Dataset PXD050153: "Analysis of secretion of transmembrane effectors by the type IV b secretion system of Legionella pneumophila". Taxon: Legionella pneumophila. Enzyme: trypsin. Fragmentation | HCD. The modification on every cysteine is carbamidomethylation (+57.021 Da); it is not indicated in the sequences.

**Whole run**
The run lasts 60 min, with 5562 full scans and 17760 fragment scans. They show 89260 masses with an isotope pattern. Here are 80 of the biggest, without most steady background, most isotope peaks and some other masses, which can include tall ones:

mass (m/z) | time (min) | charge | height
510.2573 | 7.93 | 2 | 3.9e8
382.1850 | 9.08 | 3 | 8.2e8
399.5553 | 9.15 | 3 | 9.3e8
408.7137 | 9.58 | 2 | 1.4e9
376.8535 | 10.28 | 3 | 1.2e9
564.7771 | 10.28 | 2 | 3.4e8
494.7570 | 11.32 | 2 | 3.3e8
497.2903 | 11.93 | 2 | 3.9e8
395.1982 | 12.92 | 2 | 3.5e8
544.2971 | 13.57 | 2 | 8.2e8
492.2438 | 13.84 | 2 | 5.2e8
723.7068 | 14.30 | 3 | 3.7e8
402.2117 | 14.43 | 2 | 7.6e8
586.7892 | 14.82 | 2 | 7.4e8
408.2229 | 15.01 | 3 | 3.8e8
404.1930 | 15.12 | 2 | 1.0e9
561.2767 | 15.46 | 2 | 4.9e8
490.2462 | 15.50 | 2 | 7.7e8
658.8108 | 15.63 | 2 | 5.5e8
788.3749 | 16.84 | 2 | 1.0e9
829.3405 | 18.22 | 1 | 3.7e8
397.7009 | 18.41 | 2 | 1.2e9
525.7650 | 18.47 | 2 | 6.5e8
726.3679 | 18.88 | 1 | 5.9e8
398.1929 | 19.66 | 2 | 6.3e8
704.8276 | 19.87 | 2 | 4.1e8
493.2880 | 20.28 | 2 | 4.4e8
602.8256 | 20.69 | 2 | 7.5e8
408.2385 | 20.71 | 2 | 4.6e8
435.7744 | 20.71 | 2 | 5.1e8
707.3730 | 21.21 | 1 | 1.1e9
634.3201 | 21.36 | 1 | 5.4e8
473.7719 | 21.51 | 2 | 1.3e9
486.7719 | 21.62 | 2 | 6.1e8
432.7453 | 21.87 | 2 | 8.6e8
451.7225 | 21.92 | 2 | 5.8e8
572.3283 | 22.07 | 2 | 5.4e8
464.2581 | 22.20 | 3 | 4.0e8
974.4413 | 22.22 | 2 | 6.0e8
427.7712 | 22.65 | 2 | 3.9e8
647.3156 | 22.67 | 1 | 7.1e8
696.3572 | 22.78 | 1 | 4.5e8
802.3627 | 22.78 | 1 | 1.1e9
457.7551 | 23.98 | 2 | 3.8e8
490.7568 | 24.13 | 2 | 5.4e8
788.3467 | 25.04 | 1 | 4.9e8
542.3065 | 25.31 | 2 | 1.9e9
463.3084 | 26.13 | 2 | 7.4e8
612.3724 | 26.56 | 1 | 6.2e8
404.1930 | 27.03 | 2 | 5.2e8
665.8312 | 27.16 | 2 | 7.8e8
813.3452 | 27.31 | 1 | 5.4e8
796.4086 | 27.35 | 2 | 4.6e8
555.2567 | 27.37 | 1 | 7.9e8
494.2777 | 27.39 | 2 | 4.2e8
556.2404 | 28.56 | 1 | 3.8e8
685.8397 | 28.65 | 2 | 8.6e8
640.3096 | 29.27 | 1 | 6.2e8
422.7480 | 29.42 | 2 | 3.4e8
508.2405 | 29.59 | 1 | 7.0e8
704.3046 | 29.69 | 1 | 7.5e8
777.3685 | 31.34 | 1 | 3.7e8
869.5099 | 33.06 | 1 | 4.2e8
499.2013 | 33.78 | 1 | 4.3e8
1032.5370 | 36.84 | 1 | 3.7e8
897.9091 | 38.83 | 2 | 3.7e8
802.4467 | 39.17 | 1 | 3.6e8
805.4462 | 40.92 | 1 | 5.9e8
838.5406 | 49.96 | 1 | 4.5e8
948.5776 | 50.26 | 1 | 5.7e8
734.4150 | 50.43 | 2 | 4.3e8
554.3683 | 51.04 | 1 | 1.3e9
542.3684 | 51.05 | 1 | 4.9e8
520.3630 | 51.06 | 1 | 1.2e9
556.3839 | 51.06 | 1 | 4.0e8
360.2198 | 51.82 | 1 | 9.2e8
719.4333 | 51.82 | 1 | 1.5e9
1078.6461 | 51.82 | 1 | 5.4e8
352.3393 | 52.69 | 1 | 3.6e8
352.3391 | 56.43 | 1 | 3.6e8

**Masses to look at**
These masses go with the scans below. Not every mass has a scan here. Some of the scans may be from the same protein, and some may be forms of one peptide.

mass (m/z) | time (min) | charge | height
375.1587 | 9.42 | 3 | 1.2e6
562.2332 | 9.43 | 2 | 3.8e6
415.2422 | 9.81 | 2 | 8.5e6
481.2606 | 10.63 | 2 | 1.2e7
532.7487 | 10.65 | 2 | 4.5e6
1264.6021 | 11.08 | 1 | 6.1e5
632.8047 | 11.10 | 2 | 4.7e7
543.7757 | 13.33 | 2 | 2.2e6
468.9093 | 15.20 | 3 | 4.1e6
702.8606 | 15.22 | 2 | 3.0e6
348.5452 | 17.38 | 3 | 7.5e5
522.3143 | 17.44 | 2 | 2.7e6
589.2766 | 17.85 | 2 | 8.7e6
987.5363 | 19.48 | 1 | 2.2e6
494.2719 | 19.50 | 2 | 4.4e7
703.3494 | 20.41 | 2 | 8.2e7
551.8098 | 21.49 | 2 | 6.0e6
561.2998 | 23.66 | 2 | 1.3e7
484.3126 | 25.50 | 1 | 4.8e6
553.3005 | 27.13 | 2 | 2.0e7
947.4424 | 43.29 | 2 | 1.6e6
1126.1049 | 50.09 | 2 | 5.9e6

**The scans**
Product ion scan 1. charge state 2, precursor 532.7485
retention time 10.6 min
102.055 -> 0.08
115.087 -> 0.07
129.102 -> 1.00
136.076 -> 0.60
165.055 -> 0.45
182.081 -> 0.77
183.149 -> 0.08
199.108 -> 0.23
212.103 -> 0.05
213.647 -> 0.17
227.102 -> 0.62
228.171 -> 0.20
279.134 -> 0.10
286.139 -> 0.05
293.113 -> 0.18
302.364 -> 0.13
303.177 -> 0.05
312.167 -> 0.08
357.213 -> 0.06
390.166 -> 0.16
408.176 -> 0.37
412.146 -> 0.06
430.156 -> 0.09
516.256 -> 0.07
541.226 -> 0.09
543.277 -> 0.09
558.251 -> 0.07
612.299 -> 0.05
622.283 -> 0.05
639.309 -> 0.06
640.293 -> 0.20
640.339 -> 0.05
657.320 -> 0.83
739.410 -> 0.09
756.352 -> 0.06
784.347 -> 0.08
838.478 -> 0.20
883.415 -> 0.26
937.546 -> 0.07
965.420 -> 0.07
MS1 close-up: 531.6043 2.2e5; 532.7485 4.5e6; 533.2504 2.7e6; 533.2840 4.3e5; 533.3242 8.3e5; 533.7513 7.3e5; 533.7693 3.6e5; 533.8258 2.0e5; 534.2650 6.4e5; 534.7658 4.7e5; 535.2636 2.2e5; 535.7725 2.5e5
Candidates, best first:
1. VKEGENPEY, probability 0.99
Source protein: Small ribosomal subunit protein bS21 (rpsU, Q5ZT07)
Matched peaks:
182.081 y1 +Y
408.176 y3 +PE
965.420 y8
228.171 b2 +VK
357.213 b3 +E
543.277 b5 +GE
657.320 b6 +N
883.415 b8 +PE
293.113 y2-H2O
390.166 y3-H2O
199.108 b4-NH3 2+
639.309 b6-H2O
640.293 b6-NH3
212.103 int. NP
227.102 int. PE
430.156 int. EGEN
102.055 imm E
136.076 imm Y

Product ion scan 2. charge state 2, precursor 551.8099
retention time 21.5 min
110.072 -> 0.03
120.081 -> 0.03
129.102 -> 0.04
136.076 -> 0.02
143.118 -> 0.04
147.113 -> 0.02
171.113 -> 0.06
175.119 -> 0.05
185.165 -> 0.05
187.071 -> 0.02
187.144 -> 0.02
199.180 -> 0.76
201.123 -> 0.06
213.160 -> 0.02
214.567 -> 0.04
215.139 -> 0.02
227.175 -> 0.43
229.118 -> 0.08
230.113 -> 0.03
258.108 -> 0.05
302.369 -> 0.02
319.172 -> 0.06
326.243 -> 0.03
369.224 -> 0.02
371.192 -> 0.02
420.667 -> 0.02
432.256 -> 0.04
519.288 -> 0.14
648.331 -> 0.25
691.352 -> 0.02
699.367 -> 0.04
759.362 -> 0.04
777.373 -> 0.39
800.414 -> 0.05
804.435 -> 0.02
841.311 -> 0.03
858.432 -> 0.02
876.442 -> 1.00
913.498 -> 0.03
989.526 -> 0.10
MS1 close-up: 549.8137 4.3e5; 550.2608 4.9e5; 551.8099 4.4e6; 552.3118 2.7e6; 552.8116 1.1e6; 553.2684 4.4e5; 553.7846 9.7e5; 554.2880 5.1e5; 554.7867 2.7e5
Candidates, best first:
1. IIVEESLGSR, probability 0.50
2. IIVEESIGSR, probability 0.50
Source protein: Uncharacterized protein (JBJ86_13495, A0AAN5PLF9)
Matched peaks (top candidate):
175.119 y1 +R
319.172 y3 +GS
432.256 y4 +L
519.288 y5 +S
648.331 y6 +E
777.373 y7 +E
876.442 y8 +V
989.526 y9 +I
227.175 b2 +II
326.243 b3 +V
759.362 y7-H2O
858.432 y8-H2O
199.180 a2
143.118 int. LG-CO
171.113 int. LG
185.165 int. IV-CO
201.123 int. SL
213.160 int. IV
229.118 int. VE

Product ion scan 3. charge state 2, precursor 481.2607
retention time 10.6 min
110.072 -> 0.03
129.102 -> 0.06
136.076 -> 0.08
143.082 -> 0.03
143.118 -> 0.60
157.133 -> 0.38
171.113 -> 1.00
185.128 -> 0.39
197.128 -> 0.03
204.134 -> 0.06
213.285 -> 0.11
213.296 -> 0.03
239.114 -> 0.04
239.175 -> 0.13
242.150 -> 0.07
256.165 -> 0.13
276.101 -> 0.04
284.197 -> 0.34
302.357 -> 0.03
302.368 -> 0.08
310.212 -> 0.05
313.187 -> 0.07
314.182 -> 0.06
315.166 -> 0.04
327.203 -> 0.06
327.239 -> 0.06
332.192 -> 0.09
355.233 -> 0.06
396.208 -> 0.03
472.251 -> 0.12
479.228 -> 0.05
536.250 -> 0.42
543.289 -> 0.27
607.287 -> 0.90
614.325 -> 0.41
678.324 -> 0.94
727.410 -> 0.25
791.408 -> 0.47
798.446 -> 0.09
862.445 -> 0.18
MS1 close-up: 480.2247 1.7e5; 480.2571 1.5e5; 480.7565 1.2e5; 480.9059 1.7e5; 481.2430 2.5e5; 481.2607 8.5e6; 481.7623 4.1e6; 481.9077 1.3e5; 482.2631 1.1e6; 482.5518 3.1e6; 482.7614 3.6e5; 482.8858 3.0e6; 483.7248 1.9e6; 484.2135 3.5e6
Candidates, best first:
1. VALAAGM(+15.99)QGK, probability 0.99
Source protein: 27 kDa outer membrane protein (dsbA_2, A0A128ZWM7)
Matched peaks:
204.134 y2 +GK
332.192 y3 +Q
479.228 y4 +M(+15.99)
536.250 y5 +G
607.287 y6 +A
678.324 y7 +A
791.408 y8 +L
396.208 y8 2+
862.445 y9 +A
171.113 b2 +VA
284.197 b3 +L
355.233 b4 +A
129.102 y1-H2O
314.182 y3-H2O
315.166 y3-NH3
543.289 y6-CH4SO
614.325 y7-CH4SO
727.410 y8-CH4SO
798.446 y9-CH4SO
143.118 a2
327.239 a4
472.251 precursor-H2O 2+
143.082 int. AA
157.133 int. AL-CO
185.128 int. AL
256.165 int. ALA
276.101 int. M(+15.99)Q
313.187 int. LAAG
327.203 int. ALAA

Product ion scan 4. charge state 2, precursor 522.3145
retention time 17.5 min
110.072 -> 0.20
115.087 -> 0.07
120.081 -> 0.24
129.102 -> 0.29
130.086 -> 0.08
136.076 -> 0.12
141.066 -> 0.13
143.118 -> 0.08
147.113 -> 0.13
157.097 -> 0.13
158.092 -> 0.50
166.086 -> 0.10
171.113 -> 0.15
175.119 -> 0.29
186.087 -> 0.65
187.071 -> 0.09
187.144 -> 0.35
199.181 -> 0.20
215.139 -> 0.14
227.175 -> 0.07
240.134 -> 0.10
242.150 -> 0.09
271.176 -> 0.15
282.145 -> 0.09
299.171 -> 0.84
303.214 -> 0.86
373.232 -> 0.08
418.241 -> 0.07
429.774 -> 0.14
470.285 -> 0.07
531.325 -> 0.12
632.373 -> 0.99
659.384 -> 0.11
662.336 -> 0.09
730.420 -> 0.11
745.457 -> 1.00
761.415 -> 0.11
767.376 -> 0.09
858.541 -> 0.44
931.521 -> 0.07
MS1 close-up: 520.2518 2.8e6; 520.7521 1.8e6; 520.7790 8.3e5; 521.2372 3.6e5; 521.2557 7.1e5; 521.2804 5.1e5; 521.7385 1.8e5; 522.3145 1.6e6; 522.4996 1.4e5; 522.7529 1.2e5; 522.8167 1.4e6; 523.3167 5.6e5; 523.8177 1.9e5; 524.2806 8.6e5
Candidates, best first:
1. NALITIDKR, probability 0.99
Source protein: 27 kDa outer membrane protein (dsbA_2, A0A128ZWM7)
Matched peaks:
175.119 y1 +R
303.214 y2 +K
418.241 y3 +D
531.325 y4 +I
632.373 y5 +T
745.457 y6 +I
373.232 y6 2+
858.541 y7 +L
429.774 y7 2+
186.087 b2 +NA
299.171 b3 +L
282.145 b3-NH3
158.092 a2
271.176 a3
187.144 int. IT-CO
199.181 int. LI-CO
215.139 int. IT
227.175 int. LI

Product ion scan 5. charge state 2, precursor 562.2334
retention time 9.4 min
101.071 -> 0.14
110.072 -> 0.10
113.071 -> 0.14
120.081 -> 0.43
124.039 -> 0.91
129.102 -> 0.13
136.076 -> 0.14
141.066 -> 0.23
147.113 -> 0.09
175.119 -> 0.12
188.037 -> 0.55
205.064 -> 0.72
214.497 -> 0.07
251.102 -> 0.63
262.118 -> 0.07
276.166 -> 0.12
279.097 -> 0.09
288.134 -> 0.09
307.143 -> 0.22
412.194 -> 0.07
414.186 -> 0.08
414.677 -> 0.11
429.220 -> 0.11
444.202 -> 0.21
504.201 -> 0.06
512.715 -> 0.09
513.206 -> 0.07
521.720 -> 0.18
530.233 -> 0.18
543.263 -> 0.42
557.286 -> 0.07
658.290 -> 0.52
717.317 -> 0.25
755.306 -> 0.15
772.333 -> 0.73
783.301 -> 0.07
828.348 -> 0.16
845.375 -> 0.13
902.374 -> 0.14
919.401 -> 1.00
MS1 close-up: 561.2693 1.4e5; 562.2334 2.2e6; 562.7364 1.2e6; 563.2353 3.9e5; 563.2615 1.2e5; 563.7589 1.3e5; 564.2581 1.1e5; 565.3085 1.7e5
Candidates, best first:
1. DYQCIHCK, probability 0.90
Source protein: 27 kDa outer membrane protein (dsbA_2, A0A128ZWM7)
Matched peaks:
147.113 y1 +K
307.143 y2 +C
444.202 y3 +H
557.286 y4 +I
717.317 y5 +C
845.375 y6 +Q
279.097 b2 +DY
129.102 y1-H2O
828.348 y6-NH3
414.677 y6-NH3 2+
251.102 a2
101.071 imm Q
110.072 imm H
136.076 imm Y

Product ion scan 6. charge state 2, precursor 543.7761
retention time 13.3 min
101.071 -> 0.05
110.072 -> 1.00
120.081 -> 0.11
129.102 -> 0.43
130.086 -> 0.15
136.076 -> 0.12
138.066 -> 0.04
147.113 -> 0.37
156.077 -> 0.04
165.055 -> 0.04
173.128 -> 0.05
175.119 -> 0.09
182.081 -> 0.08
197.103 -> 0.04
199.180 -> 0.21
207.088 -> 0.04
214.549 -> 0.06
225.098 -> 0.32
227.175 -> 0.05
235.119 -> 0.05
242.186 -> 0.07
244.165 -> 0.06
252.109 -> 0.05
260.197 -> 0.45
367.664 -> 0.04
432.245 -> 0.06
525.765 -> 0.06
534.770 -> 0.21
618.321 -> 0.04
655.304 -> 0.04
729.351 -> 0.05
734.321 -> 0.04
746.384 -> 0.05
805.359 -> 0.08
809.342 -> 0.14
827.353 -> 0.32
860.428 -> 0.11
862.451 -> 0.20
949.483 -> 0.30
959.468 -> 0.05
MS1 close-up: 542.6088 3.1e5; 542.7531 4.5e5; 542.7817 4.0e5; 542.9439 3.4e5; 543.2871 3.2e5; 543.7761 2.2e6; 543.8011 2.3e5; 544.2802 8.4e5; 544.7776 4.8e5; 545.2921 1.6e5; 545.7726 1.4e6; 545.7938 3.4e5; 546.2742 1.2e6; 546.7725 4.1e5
Candidates, best first:
1. HSSTELGDLK, probability 0.99
Source protein: Uncharacterized protein (JBJ86_13495, A0AAN5PLF9)
Matched peaks:
147.113 y1 +K
260.197 y2 +L
432.245 y4 +GD
862.451 y8
949.483 y9 +S
225.098 b2 +HS
655.304 b6
827.353 b8 +GD
129.102 y1-H2O
130.086 y1-NH3
242.186 y2-H2O
207.088 b2-H2O
809.342 b8-H2O
197.103 a2
534.770 precursor-H2O 2+
110.072 imm H

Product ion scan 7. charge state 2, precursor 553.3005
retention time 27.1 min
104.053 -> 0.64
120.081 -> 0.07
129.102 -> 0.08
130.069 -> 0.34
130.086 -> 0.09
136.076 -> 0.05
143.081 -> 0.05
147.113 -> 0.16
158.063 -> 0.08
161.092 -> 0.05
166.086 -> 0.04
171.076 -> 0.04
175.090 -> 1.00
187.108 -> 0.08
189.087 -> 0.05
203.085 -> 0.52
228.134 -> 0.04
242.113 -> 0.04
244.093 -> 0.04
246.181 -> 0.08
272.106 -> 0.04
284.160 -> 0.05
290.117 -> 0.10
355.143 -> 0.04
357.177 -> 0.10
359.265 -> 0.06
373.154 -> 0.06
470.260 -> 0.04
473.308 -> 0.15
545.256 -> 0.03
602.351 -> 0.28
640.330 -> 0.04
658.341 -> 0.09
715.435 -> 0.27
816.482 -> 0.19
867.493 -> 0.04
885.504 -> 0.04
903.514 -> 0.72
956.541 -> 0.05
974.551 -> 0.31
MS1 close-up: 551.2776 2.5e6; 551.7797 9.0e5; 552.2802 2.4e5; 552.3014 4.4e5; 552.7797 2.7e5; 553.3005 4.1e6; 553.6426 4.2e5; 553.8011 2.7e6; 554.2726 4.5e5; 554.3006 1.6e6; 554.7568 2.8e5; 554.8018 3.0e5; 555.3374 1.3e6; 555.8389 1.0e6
Candidates, best first:
1. MASTIENLVK, probability 0.99
Source protein: 27 kDa outer membrane protein (dsbA_2, A0A128ZWM7)
Matched peaks:
147.113 y1 +K
246.181 y2 +V
359.265 y3 +L
473.308 y4 +N
602.351 y5 +E
715.435 y6 +I
816.482 y7 +T
903.514 y8 +S
974.551 y9 +A
203.085 b2 +MA
290.117 b3 +S
129.102 y1-H2O
130.086 y1-NH3
885.504 y8-H2O
956.541 y9-H2O
272.106 b3-H2O
373.154 b4-H2O
175.090 a2
161.092 int. ST-CO
171.076 int. ST-H2O
189.087 int. ST
228.134 int. NL
244.093 int. EN
357.177 int. IEN
470.260 int. IENL
104.053 imm M

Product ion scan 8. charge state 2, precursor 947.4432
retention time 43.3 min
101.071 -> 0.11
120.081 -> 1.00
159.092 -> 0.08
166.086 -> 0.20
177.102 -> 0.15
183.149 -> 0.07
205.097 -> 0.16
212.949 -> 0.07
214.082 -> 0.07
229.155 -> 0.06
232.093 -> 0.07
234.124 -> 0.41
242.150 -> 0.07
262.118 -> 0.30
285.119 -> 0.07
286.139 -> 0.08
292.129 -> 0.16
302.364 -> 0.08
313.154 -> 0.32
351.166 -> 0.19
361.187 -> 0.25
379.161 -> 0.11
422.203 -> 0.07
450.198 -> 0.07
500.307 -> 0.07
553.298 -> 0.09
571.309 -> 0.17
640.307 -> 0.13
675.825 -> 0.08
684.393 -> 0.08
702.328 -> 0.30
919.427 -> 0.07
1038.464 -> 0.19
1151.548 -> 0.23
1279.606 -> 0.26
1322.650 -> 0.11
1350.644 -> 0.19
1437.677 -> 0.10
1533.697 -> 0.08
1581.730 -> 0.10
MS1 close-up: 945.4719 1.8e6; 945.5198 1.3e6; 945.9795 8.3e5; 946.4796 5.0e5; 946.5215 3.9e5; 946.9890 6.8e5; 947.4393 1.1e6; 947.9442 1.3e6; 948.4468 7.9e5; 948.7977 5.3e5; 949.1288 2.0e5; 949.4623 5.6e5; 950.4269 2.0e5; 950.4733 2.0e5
Candidates, best first: unassigned

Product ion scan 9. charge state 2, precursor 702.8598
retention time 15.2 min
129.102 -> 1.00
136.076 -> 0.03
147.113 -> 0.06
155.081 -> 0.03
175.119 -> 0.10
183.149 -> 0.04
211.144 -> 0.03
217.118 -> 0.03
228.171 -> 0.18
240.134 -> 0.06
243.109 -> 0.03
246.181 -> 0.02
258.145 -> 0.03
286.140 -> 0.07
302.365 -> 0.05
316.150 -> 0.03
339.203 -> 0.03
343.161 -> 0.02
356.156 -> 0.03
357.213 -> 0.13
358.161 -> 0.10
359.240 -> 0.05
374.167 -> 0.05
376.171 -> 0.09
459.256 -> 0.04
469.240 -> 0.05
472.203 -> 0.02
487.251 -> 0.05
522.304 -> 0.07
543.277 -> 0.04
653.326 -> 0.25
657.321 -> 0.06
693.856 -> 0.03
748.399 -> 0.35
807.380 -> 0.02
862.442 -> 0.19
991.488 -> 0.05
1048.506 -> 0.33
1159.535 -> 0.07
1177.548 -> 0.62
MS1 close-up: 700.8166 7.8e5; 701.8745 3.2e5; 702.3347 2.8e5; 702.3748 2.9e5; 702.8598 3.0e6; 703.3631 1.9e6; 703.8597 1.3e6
Relative to scan 1, the neutral mass is about 340.22 Da heavier. Shared peaks include scan 1's b2, b3, b5 and b6. Shifted by that mass: that scan's y1 to 522.304 (y4 here), y3 to 748.399 (y6 here).
Candidates, best first:
1. VKEGENPEYALR, probability 0.99
Source protein: Small ribosomal subunit protein bS21 (rpsU, Q5ZT07)
Matched peaks:
175.119 y1 +R
359.240 y3 +AL
522.304 y4 +Y
748.399 y6 +PE
862.442 y7 +N
991.488 y8 +E
1048.506 y9 +G
1177.548 y10 +E
653.326 y11 2+ +K
228.171 b2 +VK
357.213 b3 +E
543.277 b5 +GE
657.321 b6 +N
1159.535 y10-H2O
211.144 b2-NH3
339.203 b3-H2O
693.856 precursor-H2O 2+
240.134 int. KE-H2O
258.145 int. KE
136.076 imm Y

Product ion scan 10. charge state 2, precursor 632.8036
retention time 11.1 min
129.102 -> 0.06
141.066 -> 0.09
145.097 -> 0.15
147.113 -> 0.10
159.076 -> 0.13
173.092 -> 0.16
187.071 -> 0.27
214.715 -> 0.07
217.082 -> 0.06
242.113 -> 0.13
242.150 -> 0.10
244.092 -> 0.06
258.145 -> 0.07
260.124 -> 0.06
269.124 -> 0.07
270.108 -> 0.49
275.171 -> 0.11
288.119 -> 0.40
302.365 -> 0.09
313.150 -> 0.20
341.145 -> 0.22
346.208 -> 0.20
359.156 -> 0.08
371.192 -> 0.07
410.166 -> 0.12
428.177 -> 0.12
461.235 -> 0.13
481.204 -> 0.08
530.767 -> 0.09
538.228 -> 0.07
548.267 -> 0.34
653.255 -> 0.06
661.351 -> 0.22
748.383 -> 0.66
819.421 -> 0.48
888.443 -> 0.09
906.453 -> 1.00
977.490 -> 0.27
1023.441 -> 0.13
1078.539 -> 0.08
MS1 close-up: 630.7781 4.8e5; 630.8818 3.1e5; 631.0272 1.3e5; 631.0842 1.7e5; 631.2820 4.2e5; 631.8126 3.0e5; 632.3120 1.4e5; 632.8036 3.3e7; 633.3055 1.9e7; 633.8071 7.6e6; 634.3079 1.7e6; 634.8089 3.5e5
Candidates, best first:
1. ADTASASLSDAQK, probability 0.99
Source protein: 27 kDa outer membrane protein (dsbA_2, A0A128ZWM7)
Matched peaks:
147.113 y1 +K
275.171 y2 +Q
346.208 y3 +A
461.235 y4 +D
548.267 y5 +S
661.351 y6 +L
748.383 y7 +S
819.421 y8 +A
906.453 y9 +S
977.490 y10 +A
1078.539 y11 +T
187.071 b2 +AD
288.119 b3 +T
359.156 b4 +A
129.102 y1-H2O
258.145 y2-NH3
888.443 y9-H2O
530.767 y11-H2O 2+
270.108 b3-H2O
341.145 b4-H2O
428.177 b5-H2O
159.076 a2
260.124 a3
145.097 int. TA-CO
173.092 int. TA
217.082 int. DT

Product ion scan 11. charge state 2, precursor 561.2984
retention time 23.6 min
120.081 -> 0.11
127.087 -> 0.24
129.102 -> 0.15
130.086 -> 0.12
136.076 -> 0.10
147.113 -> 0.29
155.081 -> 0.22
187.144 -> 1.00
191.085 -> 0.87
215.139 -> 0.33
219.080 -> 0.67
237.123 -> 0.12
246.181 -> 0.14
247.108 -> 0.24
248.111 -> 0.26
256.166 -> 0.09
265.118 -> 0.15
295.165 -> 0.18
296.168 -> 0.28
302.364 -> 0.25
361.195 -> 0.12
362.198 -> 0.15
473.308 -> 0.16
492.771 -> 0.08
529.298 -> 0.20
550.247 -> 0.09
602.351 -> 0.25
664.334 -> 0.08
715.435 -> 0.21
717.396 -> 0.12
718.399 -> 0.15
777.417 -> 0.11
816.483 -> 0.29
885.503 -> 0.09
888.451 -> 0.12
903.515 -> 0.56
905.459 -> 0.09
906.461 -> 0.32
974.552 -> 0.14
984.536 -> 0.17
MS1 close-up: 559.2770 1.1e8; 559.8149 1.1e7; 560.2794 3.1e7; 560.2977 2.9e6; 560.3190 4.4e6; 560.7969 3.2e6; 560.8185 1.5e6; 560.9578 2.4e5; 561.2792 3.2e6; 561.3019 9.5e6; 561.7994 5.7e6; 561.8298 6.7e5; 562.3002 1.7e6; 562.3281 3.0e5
Relative to scan 7, the neutral mass is about 16.00 Da heavier. Shared peaks include scan 7's y1, y2, y4, y5, y6, y7, y8 and y9. Moved by the same mass: that scan's b2 to 219.080.
Candidates, best first:
1. M(+15.99)ASTIENLVK, probability 0.99
Source protein: 27 kDa outer membrane protein (dsbA_2, A0A128ZWM7)
Matched peaks:
147.113 y1 +K
246.181 y2 +V
473.308 y4 +NL
602.351 y5 +E
715.435 y6 +I
816.483 y7 +T
903.515 y8 +S
974.552 y9 +A
219.080 b2 +M(+15.99)A
129.102 y1-H2O
130.086 y1-NH3
885.503 y8-H2O
155.081 b2-CH4SO
191.085 a2
529.298 precursor-CH4SO 2+
187.144 int. TI-CO
215.139 int. TI

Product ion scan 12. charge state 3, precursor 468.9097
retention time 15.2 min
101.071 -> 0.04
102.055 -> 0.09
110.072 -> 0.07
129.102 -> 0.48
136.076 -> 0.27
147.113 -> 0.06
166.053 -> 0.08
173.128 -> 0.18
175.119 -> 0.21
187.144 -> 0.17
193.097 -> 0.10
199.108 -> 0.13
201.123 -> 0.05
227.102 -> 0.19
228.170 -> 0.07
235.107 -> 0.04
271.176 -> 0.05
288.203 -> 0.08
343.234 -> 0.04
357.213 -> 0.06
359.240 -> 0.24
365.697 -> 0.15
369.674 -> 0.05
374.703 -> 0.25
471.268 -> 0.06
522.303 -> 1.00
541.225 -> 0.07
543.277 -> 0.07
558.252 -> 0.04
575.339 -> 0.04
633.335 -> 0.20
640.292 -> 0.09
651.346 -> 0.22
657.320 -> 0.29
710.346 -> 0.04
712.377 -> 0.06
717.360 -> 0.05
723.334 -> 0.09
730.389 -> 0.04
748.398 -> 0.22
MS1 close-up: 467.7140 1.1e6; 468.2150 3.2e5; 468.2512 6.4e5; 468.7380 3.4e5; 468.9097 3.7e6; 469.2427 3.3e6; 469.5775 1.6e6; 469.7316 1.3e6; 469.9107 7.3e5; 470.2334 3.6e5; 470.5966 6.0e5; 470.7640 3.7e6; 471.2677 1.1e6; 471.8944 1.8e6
Same neutral mass as scan 9, in a different charge state and at about the same time. Recurring here: scan 9's b2, b3, b5, b6, y1, y3, y4 and y6.
Candidates, best first:
1. VKEGENPEYALR, probability 0.98
Source protein: Small ribosomal subunit protein bS21 (rpsU, Q5ZT07)
Matched peaks:
175.119 y1 +R
288.203 y2 +L
359.240 y3 +A
522.303 y4 +Y
651.346 y5 +E
748.398 y6 +P
374.703 y6 2+
228.170 b2 +VK
357.213 b3 +E
543.277 b5 +GE
657.320 b6 +N
271.176 y2-NH3
633.335 y5-H2O
730.389 y6-H2O
365.697 y6-H2O 2+
199.108 b4-NH3 2+
640.292 b6-NH3
227.102 int. PE
235.107 int. YA
102.055 imm E
136.076 imm Y

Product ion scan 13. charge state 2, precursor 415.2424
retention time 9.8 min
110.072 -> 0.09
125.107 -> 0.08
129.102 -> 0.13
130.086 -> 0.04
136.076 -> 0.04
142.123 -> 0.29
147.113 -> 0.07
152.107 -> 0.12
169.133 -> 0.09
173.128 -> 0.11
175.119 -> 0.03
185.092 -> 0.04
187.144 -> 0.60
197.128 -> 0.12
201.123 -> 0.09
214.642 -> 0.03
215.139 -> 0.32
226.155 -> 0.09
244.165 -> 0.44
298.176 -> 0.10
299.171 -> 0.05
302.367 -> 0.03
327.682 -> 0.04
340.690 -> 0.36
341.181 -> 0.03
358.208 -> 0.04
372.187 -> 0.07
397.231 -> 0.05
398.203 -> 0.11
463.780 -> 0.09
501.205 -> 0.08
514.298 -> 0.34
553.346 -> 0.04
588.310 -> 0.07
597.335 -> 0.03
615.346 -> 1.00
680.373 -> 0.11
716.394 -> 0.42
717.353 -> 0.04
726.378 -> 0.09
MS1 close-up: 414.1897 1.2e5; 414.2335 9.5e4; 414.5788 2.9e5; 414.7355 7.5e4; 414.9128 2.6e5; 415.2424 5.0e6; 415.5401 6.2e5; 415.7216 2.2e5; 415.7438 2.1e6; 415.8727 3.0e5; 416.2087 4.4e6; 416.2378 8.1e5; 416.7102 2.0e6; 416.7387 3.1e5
Candidates, best first:
1. LTTVGNPK, probability 0.95
Source protein: 27 kDa outer membrane protein (dsbA_2, A0A128ZWM7)
Matched peaks:
147.113 y1 +K
244.165 y2 +P
358.208 y3 +N
514.298 y5 +VG
615.346 y6 +T
716.394 y7 +T
215.139 b2 +LT
129.102 y1-H2O
130.086 y1-NH3
226.155 y2-H2O
341.181 y3-NH3
398.203 y4-NH3
597.335 y6-H2O
299.171 y6-H2O 2+
197.128 b2-H2O
298.176 b3-H2O
187.144 a2
173.128 int. TV-CO
201.123 int. TV
372.187 int. TVGN

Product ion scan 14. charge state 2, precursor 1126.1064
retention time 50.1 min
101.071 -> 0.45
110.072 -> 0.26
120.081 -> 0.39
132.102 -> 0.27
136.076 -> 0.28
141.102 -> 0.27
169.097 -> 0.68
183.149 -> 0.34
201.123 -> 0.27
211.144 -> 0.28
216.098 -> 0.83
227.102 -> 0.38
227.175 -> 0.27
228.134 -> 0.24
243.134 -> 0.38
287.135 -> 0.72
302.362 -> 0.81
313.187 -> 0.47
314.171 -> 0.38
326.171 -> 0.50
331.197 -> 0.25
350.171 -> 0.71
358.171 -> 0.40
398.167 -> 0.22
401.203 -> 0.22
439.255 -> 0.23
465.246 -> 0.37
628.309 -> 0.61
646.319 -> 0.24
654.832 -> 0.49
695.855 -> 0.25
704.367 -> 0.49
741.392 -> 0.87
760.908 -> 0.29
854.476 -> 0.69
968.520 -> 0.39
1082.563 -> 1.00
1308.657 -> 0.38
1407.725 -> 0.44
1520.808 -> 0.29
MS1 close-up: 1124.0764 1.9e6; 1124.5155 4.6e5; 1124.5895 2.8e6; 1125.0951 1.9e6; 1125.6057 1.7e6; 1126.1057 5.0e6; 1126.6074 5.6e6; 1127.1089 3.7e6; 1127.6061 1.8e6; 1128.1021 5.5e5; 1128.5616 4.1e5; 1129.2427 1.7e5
Candidates, best first:
1. VIHDYLINNPEVLLEASQAL, probability 0.99
Source protein: 27 kDa outer membrane protein (dsbA_2, A0A128ZWM7)
Matched peaks:
132.102 y1 +L
331.197 y3 +QA
465.246 b4
628.309 b5 +Y
741.392 b6 +L
854.476 b7 +I
968.520 b8 +N
1082.563 b9 +N
1308.657 b11 +PE
654.832 b11 2+
1407.725 b12 +V
704.367 b12 2+
1520.808 b13 +L
760.908 b13 2+
313.187 y3-H2O
314.171 y3-NH3
401.203 y4-NH3
646.319 b11-NH3 2+
695.855 b12-NH3 2+
216.098 int. SQ
227.102 int. PE
227.175 int. LI
228.134 int. IN
243.134 int. LE
287.135 int. ASQ
326.171 int. PEV
358.171 int. ASQA
439.255 int. PEVL
101.071 imm Q
110.072 imm H
136.076 imm Y

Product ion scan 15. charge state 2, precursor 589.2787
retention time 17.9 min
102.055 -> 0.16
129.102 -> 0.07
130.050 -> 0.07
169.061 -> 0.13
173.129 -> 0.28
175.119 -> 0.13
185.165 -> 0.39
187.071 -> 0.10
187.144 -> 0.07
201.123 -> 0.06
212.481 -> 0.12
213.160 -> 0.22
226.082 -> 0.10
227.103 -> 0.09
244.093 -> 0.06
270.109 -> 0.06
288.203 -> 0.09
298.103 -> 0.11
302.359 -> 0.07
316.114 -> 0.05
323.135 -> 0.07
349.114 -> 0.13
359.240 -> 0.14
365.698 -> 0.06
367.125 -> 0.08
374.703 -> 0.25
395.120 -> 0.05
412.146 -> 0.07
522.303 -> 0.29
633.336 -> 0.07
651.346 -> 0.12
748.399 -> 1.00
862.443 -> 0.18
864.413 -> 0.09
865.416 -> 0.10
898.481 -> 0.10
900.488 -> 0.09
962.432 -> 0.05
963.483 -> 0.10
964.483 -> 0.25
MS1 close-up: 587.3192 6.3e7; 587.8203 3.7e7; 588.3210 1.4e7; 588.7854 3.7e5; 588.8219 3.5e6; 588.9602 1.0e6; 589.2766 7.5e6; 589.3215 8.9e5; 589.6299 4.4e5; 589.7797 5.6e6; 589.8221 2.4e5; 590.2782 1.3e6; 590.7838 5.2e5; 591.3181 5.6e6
Relative to scan 9, this peptide measures about 227.16 Da lighter. Shared peaks include scan 9's y1, y3, y4, y6 and y7. Shifted by that mass: that scan's b5 to 316.114 (b3 here).
Candidates, best first:
1. EGENPEYALR, probability 0.99
Source protein: Small ribosomal subunit protein bS21 (rpsU, Q5ZT07)
Matched peaks:
175.119 y1 +R
288.203 y2 +L
359.240 y3 +A
522.303 y4 +Y
651.346 y5 +E
748.399 y6 +P
374.703 y6 2+
862.443 y7 +N
187.071 b2 +EG
316.114 b3 +E
633.336 y5-H2O
365.698 y6-H2O 2+
169.061 b2-H2O
298.103 b3-H2O
412.146 b4-H2O
102.055 a1
226.082 int. EN-H2O
227.103 int. PE
244.093 int. EN

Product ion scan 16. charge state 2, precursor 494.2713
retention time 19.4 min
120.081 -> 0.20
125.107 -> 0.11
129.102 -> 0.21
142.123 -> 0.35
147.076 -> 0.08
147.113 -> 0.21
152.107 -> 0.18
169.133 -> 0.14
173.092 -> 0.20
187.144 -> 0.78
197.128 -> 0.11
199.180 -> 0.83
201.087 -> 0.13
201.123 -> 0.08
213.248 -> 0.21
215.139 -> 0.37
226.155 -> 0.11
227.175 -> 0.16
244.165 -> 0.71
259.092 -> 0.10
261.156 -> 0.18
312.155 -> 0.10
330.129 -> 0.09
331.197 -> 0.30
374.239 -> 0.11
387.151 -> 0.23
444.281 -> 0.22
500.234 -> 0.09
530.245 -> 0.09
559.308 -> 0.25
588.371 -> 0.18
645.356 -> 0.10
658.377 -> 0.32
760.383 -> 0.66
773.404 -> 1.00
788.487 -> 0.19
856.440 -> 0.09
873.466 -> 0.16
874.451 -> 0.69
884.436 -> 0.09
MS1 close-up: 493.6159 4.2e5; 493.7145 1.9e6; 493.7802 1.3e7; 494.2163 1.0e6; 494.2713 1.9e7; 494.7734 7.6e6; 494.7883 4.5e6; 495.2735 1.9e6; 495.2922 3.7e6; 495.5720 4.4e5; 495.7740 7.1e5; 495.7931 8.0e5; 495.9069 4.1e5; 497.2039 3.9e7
Candidates, best first:
1. LSDLDSIPK, probability 0.99
Source protein: SidH (Q6RCQ4)
Matched peaks:
147.113 y1 +K
244.165 y2 +P
444.281 y4 +SI
559.308 y5 +D
874.451 y8 +SDL
201.123 b2 +LS
129.102 y1-H2O
226.155 y2-H2O
856.440 y8-H2O

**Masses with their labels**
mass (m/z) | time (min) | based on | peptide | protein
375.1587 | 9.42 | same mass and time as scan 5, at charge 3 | DYQCIHCK | 27 kDa outer membrane protein (A0A128ZWM7)
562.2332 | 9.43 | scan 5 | DYQCIHCK | 27 kDa outer membrane protein (A0A128ZWM7)
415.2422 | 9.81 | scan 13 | LTTVGNPK | 27 kDa outer membrane protein (A0A128ZWM7)
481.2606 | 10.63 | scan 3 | VALAAGM(+15.99)QGK | 27 kDa outer membrane protein (A0A128ZWM7)
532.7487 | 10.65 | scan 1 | VKEGENPEY | rpsU
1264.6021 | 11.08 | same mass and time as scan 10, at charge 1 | ADTASASLSDAQK | 27 kDa outer membrane protein (A0A128ZWM7)
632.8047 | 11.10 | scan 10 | ADTASASLSDAQK | 27 kDa outer membrane protein (A0A128ZWM7)
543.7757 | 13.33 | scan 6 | HSSTELGDLK | Uncharacterized protein (A0AAN5PLF9)
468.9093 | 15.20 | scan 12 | VKEGENPEYALR | rpsU
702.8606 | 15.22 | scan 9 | VKEGENPEYALR | rpsU
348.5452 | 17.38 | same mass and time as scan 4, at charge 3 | NALITIDKR | 27 kDa outer membrane protein (A0A128ZWM7)
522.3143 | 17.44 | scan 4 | NALITIDKR | 27 kDa outer membrane protein (A0A128ZWM7)
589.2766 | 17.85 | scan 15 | EGENPEYALR | rpsU
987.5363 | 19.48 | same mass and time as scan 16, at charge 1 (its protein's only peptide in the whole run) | LSDLDSIPK | SidH (Q6RCQ4) (rests on one peptide)
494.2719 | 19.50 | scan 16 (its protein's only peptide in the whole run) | LSDLDSIPK | SidH (Q6RCQ4) (rests on one peptide)
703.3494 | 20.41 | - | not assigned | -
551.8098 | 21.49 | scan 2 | IIVEESLGSR (I or L uncertain) | Uncharacterized protein (A0AAN5PLF9)
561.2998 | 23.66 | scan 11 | M(+15.99)ASTIENLVK | 27 kDa outer membrane protein (A0A128ZWM7)
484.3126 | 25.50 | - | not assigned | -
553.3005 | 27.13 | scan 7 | MASTIENLVK | 27 kDa outer membrane protein (A0A128ZWM7)
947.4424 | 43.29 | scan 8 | not assigned | -
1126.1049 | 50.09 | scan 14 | VIHDYLINNPEVLLEASQAL | 27 kDa outer membrane protein (A0A128ZWM7)

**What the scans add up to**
- Scans 1, 9, 12 and 15: 3 peptides of Small ribosomal subunit protein bS21 (rpsU, Q5ZT07). These scans cover residues 6-17 of its 79 residues.
- Scans 2 and 6: 2 peptides of Uncharacterized protein (JBJ86_13495, A0AAN5PLF9). These scans cover residues 68-77 and 200-209 of its 253 residues.
- Scans 3, 4, 5, 7, 10, 11, 13 and 14: 7 peptides of 27 kDa outer membrane protein (dsbA_2, A0A128ZWM7). These scans cover residues 24-36, 42-61, 89-96, 106-113, 115-124, 149-158 and 164-172 of its 261 residues.